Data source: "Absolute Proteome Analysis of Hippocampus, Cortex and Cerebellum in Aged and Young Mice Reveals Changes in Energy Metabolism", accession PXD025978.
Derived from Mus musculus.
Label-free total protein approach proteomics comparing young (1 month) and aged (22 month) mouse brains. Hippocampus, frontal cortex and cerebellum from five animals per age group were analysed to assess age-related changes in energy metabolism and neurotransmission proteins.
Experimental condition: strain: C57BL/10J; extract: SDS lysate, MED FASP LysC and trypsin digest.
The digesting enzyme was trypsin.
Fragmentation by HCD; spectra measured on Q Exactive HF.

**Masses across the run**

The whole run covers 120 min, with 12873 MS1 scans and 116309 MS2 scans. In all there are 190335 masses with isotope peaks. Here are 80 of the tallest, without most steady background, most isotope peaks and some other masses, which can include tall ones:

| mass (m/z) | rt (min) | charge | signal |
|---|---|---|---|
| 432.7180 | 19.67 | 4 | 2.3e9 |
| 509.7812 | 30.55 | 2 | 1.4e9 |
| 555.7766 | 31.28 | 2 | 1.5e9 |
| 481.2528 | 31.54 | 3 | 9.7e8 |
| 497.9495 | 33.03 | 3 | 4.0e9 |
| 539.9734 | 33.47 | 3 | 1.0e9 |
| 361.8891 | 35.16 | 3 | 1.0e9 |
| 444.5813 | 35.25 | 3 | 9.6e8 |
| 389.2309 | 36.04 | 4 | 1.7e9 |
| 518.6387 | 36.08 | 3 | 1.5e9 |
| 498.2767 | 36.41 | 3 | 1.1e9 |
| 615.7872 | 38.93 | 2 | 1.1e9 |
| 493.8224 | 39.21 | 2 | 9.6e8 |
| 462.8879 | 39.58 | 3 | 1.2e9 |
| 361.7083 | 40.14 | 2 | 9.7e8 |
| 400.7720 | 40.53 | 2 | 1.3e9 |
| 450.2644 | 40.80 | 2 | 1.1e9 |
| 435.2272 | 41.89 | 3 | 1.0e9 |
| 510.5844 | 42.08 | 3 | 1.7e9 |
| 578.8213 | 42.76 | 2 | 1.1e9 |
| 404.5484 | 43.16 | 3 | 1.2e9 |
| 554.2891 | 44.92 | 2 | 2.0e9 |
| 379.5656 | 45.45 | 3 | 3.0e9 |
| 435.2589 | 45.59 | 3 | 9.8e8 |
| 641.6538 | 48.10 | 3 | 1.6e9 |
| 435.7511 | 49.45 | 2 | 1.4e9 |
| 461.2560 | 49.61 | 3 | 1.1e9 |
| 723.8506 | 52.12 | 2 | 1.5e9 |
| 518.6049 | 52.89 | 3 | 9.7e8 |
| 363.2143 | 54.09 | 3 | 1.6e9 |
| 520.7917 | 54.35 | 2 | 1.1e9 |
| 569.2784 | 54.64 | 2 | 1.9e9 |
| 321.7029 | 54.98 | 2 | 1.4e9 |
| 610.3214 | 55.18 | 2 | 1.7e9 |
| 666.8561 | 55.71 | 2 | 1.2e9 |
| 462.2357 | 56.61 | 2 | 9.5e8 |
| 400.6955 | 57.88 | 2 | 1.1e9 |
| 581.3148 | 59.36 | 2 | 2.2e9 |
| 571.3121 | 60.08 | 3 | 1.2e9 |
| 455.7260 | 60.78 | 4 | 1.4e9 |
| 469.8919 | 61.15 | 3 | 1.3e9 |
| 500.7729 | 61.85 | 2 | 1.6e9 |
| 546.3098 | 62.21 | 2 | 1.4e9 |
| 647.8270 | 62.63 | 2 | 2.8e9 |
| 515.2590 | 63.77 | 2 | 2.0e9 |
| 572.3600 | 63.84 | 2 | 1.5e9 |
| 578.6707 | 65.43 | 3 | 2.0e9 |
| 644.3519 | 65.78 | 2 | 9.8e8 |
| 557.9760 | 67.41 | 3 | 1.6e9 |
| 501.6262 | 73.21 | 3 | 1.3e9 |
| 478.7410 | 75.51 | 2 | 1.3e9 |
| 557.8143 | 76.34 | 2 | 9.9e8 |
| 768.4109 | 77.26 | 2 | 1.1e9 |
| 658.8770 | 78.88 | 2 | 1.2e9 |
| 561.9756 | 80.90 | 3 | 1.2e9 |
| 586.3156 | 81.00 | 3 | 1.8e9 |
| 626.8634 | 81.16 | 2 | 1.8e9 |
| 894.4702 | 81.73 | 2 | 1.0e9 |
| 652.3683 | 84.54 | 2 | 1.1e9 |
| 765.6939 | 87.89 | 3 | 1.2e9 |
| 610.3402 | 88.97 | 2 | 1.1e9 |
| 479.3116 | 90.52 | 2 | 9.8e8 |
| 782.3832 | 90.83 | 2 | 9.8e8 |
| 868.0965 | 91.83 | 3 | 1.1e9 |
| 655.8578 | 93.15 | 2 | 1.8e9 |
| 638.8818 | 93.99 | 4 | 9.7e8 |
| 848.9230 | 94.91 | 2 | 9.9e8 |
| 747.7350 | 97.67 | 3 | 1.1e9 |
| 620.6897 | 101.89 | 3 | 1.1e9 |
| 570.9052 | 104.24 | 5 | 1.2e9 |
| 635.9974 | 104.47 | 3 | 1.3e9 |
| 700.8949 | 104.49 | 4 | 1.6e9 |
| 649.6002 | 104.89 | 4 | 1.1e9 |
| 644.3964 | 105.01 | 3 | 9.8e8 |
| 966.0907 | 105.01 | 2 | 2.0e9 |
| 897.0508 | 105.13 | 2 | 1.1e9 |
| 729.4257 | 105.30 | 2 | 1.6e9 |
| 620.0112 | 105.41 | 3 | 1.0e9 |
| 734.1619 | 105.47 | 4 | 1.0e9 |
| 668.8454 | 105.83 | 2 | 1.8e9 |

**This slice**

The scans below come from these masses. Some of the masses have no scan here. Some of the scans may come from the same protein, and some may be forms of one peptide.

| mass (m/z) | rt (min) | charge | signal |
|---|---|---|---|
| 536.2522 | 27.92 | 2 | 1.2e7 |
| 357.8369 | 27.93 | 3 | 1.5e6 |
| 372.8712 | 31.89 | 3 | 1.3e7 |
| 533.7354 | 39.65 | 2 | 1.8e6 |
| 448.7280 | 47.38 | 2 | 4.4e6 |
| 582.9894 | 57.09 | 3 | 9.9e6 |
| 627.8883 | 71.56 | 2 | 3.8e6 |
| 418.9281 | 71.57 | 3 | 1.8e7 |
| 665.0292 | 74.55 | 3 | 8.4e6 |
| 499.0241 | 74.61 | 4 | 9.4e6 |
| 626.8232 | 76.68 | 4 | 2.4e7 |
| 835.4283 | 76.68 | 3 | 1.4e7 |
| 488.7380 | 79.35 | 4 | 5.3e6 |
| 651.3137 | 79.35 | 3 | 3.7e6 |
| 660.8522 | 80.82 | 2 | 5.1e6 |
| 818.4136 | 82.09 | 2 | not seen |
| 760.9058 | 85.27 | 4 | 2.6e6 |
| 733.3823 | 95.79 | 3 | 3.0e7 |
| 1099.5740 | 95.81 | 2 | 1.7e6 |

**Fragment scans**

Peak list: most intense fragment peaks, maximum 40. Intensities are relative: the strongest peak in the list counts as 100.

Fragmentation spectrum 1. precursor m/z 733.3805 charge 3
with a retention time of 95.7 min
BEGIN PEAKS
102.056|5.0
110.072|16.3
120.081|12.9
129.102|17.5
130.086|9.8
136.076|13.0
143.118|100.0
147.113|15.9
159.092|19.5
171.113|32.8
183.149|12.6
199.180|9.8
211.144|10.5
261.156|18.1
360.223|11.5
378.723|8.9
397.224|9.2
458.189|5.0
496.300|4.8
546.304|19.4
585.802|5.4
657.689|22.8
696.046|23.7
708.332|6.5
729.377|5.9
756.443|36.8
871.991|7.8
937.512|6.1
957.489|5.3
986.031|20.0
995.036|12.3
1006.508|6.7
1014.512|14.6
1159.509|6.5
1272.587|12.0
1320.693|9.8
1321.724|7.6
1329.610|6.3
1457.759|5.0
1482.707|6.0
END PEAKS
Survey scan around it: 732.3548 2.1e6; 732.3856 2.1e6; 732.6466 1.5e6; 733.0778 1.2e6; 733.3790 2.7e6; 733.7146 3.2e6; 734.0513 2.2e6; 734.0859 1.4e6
Peak assignments:
147.113  y(1)
261.156  y(2)
360.223  y(3)
546.304  y(4)
756.443  y(6)
378.723  y(6)^2+
1320.693  y(11)
1457.759  y(12)
729.377  y(12)^2+
1014.512  y(17)^2+
171.113  b(2)
1329.610  b(12)
129.102  y(1)-H2O
130.086  y(1)-NH3
143.118  a(2)
183.149  LP-CO internal
211.144  LP internal
397.224  PIW internal
458.189  DDLN internal
110.072  Imm-H
136.076  Imm-Y
159.092  Imm-W
Candidate peptides:
  AVDDLNLHSYSNLPIWVNK (prob. 0.99)
From: Cytoplasmic dynein 1 heavy chain 1 (Dync1h1, Q9JHU4)

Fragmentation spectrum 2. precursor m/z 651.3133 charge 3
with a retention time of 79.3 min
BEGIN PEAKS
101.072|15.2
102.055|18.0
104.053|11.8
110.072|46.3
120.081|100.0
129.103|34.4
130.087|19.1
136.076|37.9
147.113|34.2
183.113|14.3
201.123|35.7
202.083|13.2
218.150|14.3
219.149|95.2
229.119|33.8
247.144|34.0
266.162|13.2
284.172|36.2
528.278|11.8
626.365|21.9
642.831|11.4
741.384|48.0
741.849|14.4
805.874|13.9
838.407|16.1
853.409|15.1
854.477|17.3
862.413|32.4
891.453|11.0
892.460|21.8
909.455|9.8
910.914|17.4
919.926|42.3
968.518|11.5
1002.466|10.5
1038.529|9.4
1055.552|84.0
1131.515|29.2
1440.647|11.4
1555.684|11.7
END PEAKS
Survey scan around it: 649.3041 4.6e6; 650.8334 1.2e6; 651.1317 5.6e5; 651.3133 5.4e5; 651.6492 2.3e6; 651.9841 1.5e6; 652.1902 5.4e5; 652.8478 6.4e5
Peak assignments:
147.113  y(1)
284.172  y(2)
805.874  y(13)^2+
862.413  y(14)^2+
919.926  y(15)^2+
229.119  b(2)
129.103  y(1)-H2O
130.087  y(1)-NH3
266.162  y(2)-H2O
853.409  y(14)-H2O^2+
910.914  y(15)-H2O^2+
201.123  a(2)
102.055  Imm-E
104.053  Imm-M
110.072  Imm-H
136.076  Imm-Y
Candidate peptides:
  IDLEVRSLETCMYDHK (prob. 0.90)
From: Cytoplasmic dynein 1 heavy chain 1 (Dync1h1, Q9JHU4)

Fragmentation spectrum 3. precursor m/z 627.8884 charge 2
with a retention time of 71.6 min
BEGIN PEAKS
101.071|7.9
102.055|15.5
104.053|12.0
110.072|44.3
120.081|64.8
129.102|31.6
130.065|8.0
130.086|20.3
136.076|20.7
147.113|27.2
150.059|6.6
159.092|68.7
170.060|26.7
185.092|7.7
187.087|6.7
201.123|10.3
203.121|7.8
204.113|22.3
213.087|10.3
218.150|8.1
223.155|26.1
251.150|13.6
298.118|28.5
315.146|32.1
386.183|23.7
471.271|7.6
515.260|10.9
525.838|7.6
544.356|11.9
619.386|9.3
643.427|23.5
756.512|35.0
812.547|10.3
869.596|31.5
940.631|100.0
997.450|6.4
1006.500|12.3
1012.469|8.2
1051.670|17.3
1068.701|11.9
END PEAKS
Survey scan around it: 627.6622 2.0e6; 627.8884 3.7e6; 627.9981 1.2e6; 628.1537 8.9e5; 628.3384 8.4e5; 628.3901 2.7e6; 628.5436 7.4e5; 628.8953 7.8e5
Peak assignments:
147.113  y(1)
544.356  y(4)
643.427  y(5)
756.512  y(6)
869.596  y(7)
940.631  y(8)
315.146  b(2)
386.183  b(3)
129.102  y(1)-H2O
130.086  y(1)-NH3
1051.670  y(9)-NH3
298.118  b(2)-NH3
101.071  Imm-Q
159.092  Imm-W
Candidate peptides:
  WQALLVQIRK (prob. 0.99)
From: Cytoplasmic dynein 1 heavy chain 1 (Dync1h1, Q9JHU4)

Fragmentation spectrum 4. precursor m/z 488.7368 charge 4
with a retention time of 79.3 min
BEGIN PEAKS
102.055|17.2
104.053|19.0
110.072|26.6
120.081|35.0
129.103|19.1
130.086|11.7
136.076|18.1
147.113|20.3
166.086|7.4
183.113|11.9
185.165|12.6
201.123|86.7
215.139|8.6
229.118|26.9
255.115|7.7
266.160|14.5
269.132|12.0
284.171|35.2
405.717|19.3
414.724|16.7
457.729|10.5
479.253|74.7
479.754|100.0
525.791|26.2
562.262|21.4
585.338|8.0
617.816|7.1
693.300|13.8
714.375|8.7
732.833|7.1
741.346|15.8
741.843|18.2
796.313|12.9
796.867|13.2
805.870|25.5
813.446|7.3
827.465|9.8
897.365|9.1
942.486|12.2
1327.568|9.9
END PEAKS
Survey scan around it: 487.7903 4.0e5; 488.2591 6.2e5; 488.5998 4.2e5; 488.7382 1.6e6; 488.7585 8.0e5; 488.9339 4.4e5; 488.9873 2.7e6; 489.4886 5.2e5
Same neutral mass as scan 2, at another charge and at about the same time. Shared peaks include that scan's b(2), y(1), y(2) and y(13)^2+.
Peak assignments:
147.113  y(1)
284.171  y(2)
562.262  y(4)
693.300  y(5)
796.313  y(6)
897.365  y(7)
741.346  y(12)^2+
805.870  y(13)^2+
229.118  b(2)
813.446  b(7)
129.103  y(1)-H2O
130.086  y(1)-NH3
266.160  y(2)-H2O
732.833  y(12)-NH3^2+
796.867  y(13)-H2O^2+
201.123  a(2)
102.055  Imm-E
104.053  Imm-M
110.072  Imm-H
136.076  Imm-Y
741.843  y(12)^2+ M+1
Candidate peptides:
  IDLEVRSLETCMYDHK (prob. 0.99)
From: Cytoplasmic dynein 1 heavy chain 1 (Dync1h1, Q9JHU4)

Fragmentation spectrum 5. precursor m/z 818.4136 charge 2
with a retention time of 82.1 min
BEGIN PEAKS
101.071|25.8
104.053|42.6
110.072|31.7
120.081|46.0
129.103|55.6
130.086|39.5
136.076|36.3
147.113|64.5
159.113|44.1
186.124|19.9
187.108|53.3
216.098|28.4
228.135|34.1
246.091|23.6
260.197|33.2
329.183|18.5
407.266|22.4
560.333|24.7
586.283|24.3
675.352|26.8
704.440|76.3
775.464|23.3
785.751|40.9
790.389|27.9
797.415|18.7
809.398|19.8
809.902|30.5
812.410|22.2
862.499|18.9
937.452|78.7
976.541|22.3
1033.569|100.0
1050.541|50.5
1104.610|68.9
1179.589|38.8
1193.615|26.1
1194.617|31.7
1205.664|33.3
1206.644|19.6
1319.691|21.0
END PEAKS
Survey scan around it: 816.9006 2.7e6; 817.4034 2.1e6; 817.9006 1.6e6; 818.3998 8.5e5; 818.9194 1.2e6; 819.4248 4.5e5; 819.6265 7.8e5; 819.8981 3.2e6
Peak assignments:
147.113  y(1)
560.333  y(4)
675.352  y(5)
790.389  y(6)
937.452  y(7)
1050.541  y(8)
1179.589  y(9)
228.135  b(2)
329.183  b(3)
586.283  b(5)
129.103  y(1)-H2O
130.086  y(1)-NH3
809.398  precursor-H2O^2+
809.902  precursor-NH3^2+
101.071  Imm-Q
120.081  Imm-F
Candidate peptides:
  LNTQEIFDDWARK (prob. 0.99)
From: Cytoplasmic dynein 1 heavy chain 1 (Dync1h1, Q9JHU4)

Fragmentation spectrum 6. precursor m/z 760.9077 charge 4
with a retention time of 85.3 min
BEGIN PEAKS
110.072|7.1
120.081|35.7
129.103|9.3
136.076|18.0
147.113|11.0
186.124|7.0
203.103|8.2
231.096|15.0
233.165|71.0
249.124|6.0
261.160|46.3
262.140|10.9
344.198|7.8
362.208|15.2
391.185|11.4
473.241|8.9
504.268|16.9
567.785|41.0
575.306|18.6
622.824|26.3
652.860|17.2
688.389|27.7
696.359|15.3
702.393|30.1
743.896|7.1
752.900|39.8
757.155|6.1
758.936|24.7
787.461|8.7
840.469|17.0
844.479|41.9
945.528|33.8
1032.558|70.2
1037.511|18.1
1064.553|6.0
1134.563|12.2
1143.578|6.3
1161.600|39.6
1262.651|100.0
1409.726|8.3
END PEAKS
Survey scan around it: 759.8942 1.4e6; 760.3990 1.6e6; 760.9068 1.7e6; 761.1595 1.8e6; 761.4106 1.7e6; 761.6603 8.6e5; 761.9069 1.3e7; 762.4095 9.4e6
Peak assignments:
147.113  y(1)
1037.511  y(8)
1134.563  y(9)
567.785  y(9)^2+
652.860  b(11)^2+
702.393  b(12)^2+
758.936  b(13)^2+
840.469  b(14)^2+
129.103  y(1)-H2O
186.124  a(2)
110.072  Imm-H
136.076  Imm-Y
Candidate peptides:
  NVVHELRITNQVIYLNPPIEECRYK (prob. 0.90)
From: Cytoplasmic dynein 1 heavy chain 1 (Dync1h1, Q9JHU4)

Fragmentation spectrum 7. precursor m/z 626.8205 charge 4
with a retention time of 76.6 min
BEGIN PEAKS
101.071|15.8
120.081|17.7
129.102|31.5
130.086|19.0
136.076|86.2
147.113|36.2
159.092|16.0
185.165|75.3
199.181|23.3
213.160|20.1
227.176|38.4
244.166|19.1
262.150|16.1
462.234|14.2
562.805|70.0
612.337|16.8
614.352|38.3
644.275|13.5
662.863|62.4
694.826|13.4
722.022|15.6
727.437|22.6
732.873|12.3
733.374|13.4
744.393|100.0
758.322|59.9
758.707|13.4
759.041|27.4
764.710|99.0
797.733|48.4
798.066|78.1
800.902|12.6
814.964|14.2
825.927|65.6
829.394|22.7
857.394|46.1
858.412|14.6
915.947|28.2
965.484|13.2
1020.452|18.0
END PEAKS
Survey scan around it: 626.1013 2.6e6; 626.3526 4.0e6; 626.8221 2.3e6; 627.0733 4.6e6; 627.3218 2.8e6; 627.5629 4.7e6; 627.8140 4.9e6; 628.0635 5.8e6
Peak assignments:
147.113  y(1)
462.234  y(3)
732.873  y(12)^2+
722.022  y(18)^3+
764.710  y(19)^3+
797.733  y(20)^3+
213.160  b(2)
800.902  b(14)^2+
129.102  y(1)-H2O
130.086  y(1)-NH3
185.165  a(2)
101.071  Imm-Q
159.092  Imm-W
733.374  y(12)^2+ M+1
798.066  y(20)^3+ M+1
Candidate peptides:
  IVQEDRAVESRTTDLLTDWEK (prob. 0.90)
From: Cytoplasmic dynein 1 heavy chain 1 (Dync1h1, Q9JHU4)
Likely co-fragmented peptide: RGWDENVYYTVPLVRHMESR [z=4] - y(2) 262.150, b(5) 644.275, b(6) 758.322, b(7) 857.394, b(8) 1020.452

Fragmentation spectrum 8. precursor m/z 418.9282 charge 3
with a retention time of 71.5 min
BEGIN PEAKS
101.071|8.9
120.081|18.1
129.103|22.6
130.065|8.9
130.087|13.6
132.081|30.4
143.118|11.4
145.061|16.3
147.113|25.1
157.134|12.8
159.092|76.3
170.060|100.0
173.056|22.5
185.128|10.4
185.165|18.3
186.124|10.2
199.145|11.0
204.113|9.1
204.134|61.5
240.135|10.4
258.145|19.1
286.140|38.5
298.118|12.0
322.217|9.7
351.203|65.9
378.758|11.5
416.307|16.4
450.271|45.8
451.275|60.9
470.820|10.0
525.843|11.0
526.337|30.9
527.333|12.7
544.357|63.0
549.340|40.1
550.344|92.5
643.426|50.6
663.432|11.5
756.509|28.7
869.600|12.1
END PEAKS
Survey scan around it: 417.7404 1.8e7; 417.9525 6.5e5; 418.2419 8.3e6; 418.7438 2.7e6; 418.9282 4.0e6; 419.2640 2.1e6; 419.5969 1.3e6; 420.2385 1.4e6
Same neutral mass as scan 3, at another charge and at about the same time. Recurring here: scan 3's y(1), y(4), y(5), y(6) and y(7).
Peak assignments:
147.113  y(1)
544.357  y(4)
643.426  y(5)
322.217  y(5)^2+
756.509  y(6)
378.758  y(6)^2+
869.600  y(7)
470.820  y(8)^2+
129.103  y(1)-H2O
130.087  y(1)-NH3
527.333  y(4)-NH3
526.337  y(9)-NH3^2+
298.118  b(2)-NH3
101.071  Imm-Q
159.092  Imm-W
Candidate peptides:
  WQALLVQIRK (prob. 0.99)
From: Cytoplasmic dynein 1 heavy chain 1 (Dync1h1, Q9JHU4)
Likely co-fragmented peptide: DGLVVFGK [z=2] - b(2) 173.056, y(2) 204.134, b(3) 286.140, y(3) 351.203, y(4) 450.271, y(5) 549.340

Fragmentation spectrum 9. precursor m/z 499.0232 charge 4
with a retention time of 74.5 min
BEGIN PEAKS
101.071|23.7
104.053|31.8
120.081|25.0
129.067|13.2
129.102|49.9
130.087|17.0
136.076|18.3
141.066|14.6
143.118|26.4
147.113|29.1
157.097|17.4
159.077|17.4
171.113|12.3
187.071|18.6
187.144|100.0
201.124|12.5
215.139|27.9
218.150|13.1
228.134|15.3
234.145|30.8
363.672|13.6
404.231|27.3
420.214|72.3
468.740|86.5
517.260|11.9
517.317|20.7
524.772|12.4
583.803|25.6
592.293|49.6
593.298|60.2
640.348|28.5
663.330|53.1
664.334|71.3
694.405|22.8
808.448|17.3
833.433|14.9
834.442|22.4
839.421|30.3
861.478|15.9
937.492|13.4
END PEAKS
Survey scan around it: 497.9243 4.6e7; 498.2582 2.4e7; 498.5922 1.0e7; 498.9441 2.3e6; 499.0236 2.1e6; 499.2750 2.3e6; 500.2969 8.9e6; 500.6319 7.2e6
Peak assignments:
147.113  y(1)
218.150  y(2)
404.231  y(3)
517.317  y(4)
861.478  y(8)
363.672  b(6)^2+
839.421  b(7)
420.214  b(7)^2+
468.740  b(8)^2+
129.102  y(1)-H2O
130.087  y(1)-NH3
201.124  y(2)-NH3
593.298  b(5)-H2O
104.053  Imm-M
Candidate peptides:
  MSHVRDLPPVSGSIIWAK (prob. 0.99)
From: Cytoplasmic dynein 1 heavy chain 1 (Dync1h1, Q9JHU4)

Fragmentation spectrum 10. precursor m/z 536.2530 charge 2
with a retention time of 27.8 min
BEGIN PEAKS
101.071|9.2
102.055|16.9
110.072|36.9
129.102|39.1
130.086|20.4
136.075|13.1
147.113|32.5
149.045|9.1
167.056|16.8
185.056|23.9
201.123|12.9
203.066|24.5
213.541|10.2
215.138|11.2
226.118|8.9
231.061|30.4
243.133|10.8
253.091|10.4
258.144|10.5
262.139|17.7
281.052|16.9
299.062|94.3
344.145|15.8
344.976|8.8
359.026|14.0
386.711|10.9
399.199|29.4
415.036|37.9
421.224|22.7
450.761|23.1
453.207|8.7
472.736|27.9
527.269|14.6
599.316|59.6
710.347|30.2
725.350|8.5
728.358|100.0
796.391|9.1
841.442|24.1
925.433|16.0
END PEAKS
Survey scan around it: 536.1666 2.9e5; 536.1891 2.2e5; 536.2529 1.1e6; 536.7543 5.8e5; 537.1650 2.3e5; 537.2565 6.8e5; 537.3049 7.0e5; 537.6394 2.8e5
Peak assignments:
147.113  y(1)
262.139  y(2)
399.199  y(3)
599.316  y(5)
728.358  y(6)
841.442  y(7)
421.224  y(7)^2+
231.061  b(2)
344.145  b(3)
129.102  y(1)-H2O
130.086  y(1)-NH3
710.347  y(6)-H2O
203.066  a(2)
201.123  SL internal
215.138  IE-CO internal
243.133  IE internal
253.091  HD internal
453.207  SLHD internal
102.055  Imm-E
110.072  Imm-H
Candidate peptides:
  DDIESLHDK (prob. 0.99)
From: Cytoplasmic dynein 1 heavy chain 1 (Dync1h1, Q9JHU4)

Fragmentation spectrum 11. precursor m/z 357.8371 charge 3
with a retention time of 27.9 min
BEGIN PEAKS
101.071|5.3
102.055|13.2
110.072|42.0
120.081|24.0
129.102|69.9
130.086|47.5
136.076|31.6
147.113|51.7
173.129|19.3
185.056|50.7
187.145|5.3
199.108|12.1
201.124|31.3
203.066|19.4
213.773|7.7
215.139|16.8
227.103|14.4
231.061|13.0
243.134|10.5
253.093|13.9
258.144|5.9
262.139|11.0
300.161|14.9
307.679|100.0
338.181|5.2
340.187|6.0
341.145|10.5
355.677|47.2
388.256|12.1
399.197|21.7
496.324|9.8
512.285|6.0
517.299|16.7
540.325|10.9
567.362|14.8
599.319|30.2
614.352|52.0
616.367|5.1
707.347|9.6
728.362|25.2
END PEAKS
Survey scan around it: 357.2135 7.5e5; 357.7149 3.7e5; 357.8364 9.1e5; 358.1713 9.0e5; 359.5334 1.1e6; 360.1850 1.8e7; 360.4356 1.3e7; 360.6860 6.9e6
Same neutral mass as scan 10, in a different charge state and at about the same time. The peaks in common include scan 10's b(2), y(1), y(2), y(3), y(5) and y(6).
Peak assignments:
147.113  y(1)
262.139  y(2)
399.197  y(3)
512.285  y(4)
599.319  y(5)
300.161  y(5)^2+
728.362  y(6)
231.061  b(2)
129.102  y(1)-H2O
130.086  y(1)-NH3
355.677  y(6)-H2O^2+
203.066  a(2)
338.181  SLH internal
102.055  Imm-E
110.072  Imm-H
Candidate peptides:
  DDIESLHDK (prob. 0.99)
From: Cytoplasmic dynein 1 heavy chain 1 (Dync1h1, Q9JHU4)

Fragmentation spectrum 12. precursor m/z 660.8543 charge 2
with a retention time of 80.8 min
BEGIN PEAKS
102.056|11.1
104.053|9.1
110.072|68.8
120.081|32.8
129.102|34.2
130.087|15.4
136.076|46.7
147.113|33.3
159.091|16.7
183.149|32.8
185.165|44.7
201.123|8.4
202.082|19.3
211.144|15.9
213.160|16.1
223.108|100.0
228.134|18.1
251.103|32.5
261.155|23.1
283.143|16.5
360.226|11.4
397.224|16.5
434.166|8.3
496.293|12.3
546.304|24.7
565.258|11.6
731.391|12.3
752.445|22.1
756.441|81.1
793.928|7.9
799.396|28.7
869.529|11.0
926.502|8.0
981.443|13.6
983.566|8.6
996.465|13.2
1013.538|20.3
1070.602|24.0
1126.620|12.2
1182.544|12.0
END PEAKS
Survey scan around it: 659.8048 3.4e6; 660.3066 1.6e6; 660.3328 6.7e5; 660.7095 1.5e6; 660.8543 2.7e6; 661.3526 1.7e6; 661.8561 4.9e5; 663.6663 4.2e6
Against scan 1, the neutral mass is about 877.43 Da lighter. Recurring here: that scan's y(1), y(2), y(3), y(4) and y(6).
Peak assignments:
147.113  y(1)
261.155  y(2)
360.226  y(3)
546.304  y(4)
756.441  y(6)
869.529  y(7)
983.566  y(8)
1070.602  y(9)
251.103  b(2)
565.258  b(5)
129.102  y(1)-H2O
130.087  y(1)-NH3
434.166  b(4)-H2O
223.108  a(2)
183.149  LP-CO internal
202.082  SN internal
211.144  LP internal
228.134  NL internal
397.224  PIW internal
496.293  PIWV internal
136.076  Imm-Y
159.091  Imm-W
Candidate peptides:
  SYSNLPIWVNK (prob. 0.99)
From: Cytoplasmic dynein 1 heavy chain 1 (Dync1h1, Q9JHU4)

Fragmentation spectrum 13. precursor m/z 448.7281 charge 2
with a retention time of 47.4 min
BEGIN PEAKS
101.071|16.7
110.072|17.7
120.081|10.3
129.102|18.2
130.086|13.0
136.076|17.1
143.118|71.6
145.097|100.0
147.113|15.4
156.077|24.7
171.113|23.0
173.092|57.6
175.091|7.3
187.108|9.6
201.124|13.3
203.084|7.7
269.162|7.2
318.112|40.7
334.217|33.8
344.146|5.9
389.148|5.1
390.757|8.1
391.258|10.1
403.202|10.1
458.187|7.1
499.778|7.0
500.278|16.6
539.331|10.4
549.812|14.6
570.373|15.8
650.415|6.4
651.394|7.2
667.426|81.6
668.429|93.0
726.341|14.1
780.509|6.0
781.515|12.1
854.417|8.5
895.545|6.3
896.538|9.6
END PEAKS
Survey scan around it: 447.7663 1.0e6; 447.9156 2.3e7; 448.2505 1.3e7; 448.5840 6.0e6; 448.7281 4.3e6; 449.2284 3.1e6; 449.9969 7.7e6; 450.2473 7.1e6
Peak assignments:
156.077  y(1)
269.162  y(2)
726.341  y(6)
171.113  b(2)
143.118  a(2)
110.072  Imm-H
Candidate peptides:
  AVDDLNLH (prob. 0.30)
From: Cytoplasmic dynein 1 heavy chain 1 (Dync1h1, Q9JHU4), if the peptide is right

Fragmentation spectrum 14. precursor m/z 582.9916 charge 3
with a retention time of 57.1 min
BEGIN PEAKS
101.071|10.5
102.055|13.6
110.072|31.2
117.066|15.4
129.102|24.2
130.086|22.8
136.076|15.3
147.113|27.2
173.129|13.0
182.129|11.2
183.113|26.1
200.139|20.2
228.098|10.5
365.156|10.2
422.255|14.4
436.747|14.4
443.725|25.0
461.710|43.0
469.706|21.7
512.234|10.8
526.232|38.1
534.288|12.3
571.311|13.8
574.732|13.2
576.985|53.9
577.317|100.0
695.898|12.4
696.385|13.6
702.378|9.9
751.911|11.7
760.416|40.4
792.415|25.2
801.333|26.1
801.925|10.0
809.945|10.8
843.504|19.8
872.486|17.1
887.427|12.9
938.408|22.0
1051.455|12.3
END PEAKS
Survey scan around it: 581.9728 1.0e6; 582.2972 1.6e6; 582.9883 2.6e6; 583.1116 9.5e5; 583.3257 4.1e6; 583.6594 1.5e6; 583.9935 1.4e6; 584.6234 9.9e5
Peak assignments:
147.113  y(1)
843.504  y(7)
422.255  y(7)^2+
695.898  y(11)^2+
760.416  y(12)^2+
809.945  y(13)^2+
129.102  y(1)-H2O
130.086  y(1)-NH3
887.427  b(7)-NH3
443.725  b(7)-H2O^2+
792.415  b(13)-NH3^2+
101.071  a(1)
200.139  a(2)
576.985  precursor-H2O^3+
577.317  precursor-NH3^3+
102.055  Imm-E
136.076  Imm-Y
Candidate peptides:
  QVELYRN[+0.9840]GQRLLEK (prob. 0.80)
From: Cytoplasmic dynein 1 heavy chain 1 (Dync1h1, Q9JHU4), if the peptide is right

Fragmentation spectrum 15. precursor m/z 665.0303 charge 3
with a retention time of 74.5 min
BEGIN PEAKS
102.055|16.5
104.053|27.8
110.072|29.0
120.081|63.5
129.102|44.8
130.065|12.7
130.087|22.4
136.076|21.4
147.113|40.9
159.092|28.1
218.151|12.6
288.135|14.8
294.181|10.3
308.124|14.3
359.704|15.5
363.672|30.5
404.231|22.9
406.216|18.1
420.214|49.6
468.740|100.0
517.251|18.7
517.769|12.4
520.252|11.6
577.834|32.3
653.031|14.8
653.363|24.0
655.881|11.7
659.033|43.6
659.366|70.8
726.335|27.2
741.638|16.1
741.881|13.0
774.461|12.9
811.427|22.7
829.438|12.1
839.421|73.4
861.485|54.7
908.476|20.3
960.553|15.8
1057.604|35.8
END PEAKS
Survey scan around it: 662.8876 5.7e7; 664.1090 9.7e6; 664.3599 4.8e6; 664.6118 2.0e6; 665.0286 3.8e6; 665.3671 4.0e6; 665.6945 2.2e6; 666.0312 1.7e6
The same neutral mass as scan 9, in a different charge state and at about the same time. The peaks in common include that scan's b(6)^2+, b(7), b(7)^2+, b(8)^2+, y(1), y(2), y(3) and y(8).
Peak assignments:
147.113  y(1)
218.151  y(2)
404.231  y(3)
861.485  y(8)
960.553  y(9)
1057.604  y(10)
577.834  y(11)^2+
726.335  b(6)
363.672  b(6)^2+
839.421  b(7)
420.214  b(7)^2+
468.740  b(8)^2+
129.102  y(1)-H2O
130.087  y(1)-NH3
811.427  a(7)
294.181  PPV internal
104.053  Imm-M
110.072  Imm-H
159.092  Imm-W
Candidate peptides:
  MSHVRDLPPVSGSIIWAK (prob. 0.99)
From: Cytoplasmic dynein 1 heavy chain 1 (Dync1h1, Q9JHU4)

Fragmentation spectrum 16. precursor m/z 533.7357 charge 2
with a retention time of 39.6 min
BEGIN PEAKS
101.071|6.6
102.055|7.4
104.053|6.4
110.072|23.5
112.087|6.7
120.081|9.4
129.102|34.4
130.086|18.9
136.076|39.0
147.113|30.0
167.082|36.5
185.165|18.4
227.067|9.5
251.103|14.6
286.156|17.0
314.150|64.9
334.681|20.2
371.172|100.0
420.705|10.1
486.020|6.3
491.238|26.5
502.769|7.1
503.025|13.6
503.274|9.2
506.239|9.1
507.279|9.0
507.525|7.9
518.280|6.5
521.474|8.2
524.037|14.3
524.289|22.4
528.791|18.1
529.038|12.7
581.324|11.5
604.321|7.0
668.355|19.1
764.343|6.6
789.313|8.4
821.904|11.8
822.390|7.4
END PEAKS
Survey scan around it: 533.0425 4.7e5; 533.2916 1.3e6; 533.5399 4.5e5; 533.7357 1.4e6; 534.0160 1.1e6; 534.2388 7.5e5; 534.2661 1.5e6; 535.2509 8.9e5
Peak assignments:
147.113  y(1)
581.324  y(4)
668.355  y(5)
334.681  y(5)^2+
420.705  y(7)^2+
227.067  b(2)
789.313  b(7)
129.102  y(1)-H2O
130.086  y(1)-NH3
822.390  y(7)-H2O
506.239  DSFR internal
101.071  Imm-Q
104.053  Imm-M
112.087  Imm-R-NH3
120.081  Imm-F
Candidate peptides:
  [-17.0265]-QDGDSFRMK (prob. 0.99)
From: Cytoplasmic dynein 1 heavy chain 1 (Dync1h1, Q9JHU4)

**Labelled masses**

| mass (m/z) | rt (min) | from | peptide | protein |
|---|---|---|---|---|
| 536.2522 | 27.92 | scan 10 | DDIESLHDK | Dync1h1 |
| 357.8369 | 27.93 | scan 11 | DDIESLHDK | Dync1h1 |
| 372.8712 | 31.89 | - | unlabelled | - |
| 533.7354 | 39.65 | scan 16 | [-17.0265]-QDGDSFRMK | Dync1h1 |
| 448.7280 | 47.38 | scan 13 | AVDDLNLH (only a guess) | Dync1h1, if the peptide is right |
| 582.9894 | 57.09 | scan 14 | QVELYRN[+0.9840]GQRLLEK (uncertain) | Dync1h1, if the peptide is right |
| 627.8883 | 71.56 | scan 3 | WQALLVQIRK | Dync1h1 |
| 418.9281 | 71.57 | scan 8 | WQALLVQIRK | Dync1h1 |
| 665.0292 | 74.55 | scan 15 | MSHVRDLPPVSGSIIWAK | Dync1h1 |
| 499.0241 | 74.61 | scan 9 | MSHVRDLPPVSGSIIWAK | Dync1h1 |
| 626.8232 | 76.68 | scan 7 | IVQEDRAVESRTTDLLTDWEK | Dync1h1 |
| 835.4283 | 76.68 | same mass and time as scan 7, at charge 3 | IVQEDRAVESRTTDLLTDWEK | Dync1h1 |
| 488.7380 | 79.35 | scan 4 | IDLEVRSLETCMYDHK | Dync1h1 |
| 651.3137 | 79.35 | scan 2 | IDLEVRSLETCMYDHK | Dync1h1 |
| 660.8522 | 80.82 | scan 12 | SYSNLPIWVNK | Dync1h1 |
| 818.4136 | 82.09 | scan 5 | LNTQEIFDDWARK | Dync1h1 |
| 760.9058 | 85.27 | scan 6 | NVVHELRITNQVIYLNPPIEECRYK | Dync1h1 |
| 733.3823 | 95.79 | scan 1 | AVDDLNLHSYSNLPIWVNK | Dync1h1 |
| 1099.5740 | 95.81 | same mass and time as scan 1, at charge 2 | AVDDLNLHSYSNLPIWVNK | Dync1h1 |

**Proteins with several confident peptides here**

- Scans 1, 2, 3, 4, 5, 6, 7, 8, 9, 10, 11, 12, 15 and 16: 10 peptides of Cytoplasmic dynein 1 heavy chain 1 (Dync1h1, Q9JHU4). These scans cover residues 612-620, 633-650, 682-703, 855-870, 882-900, 955-979, 1077-1086 and 1241-1261 of its 4644 residues. Scans 13 and 14 may belong here too.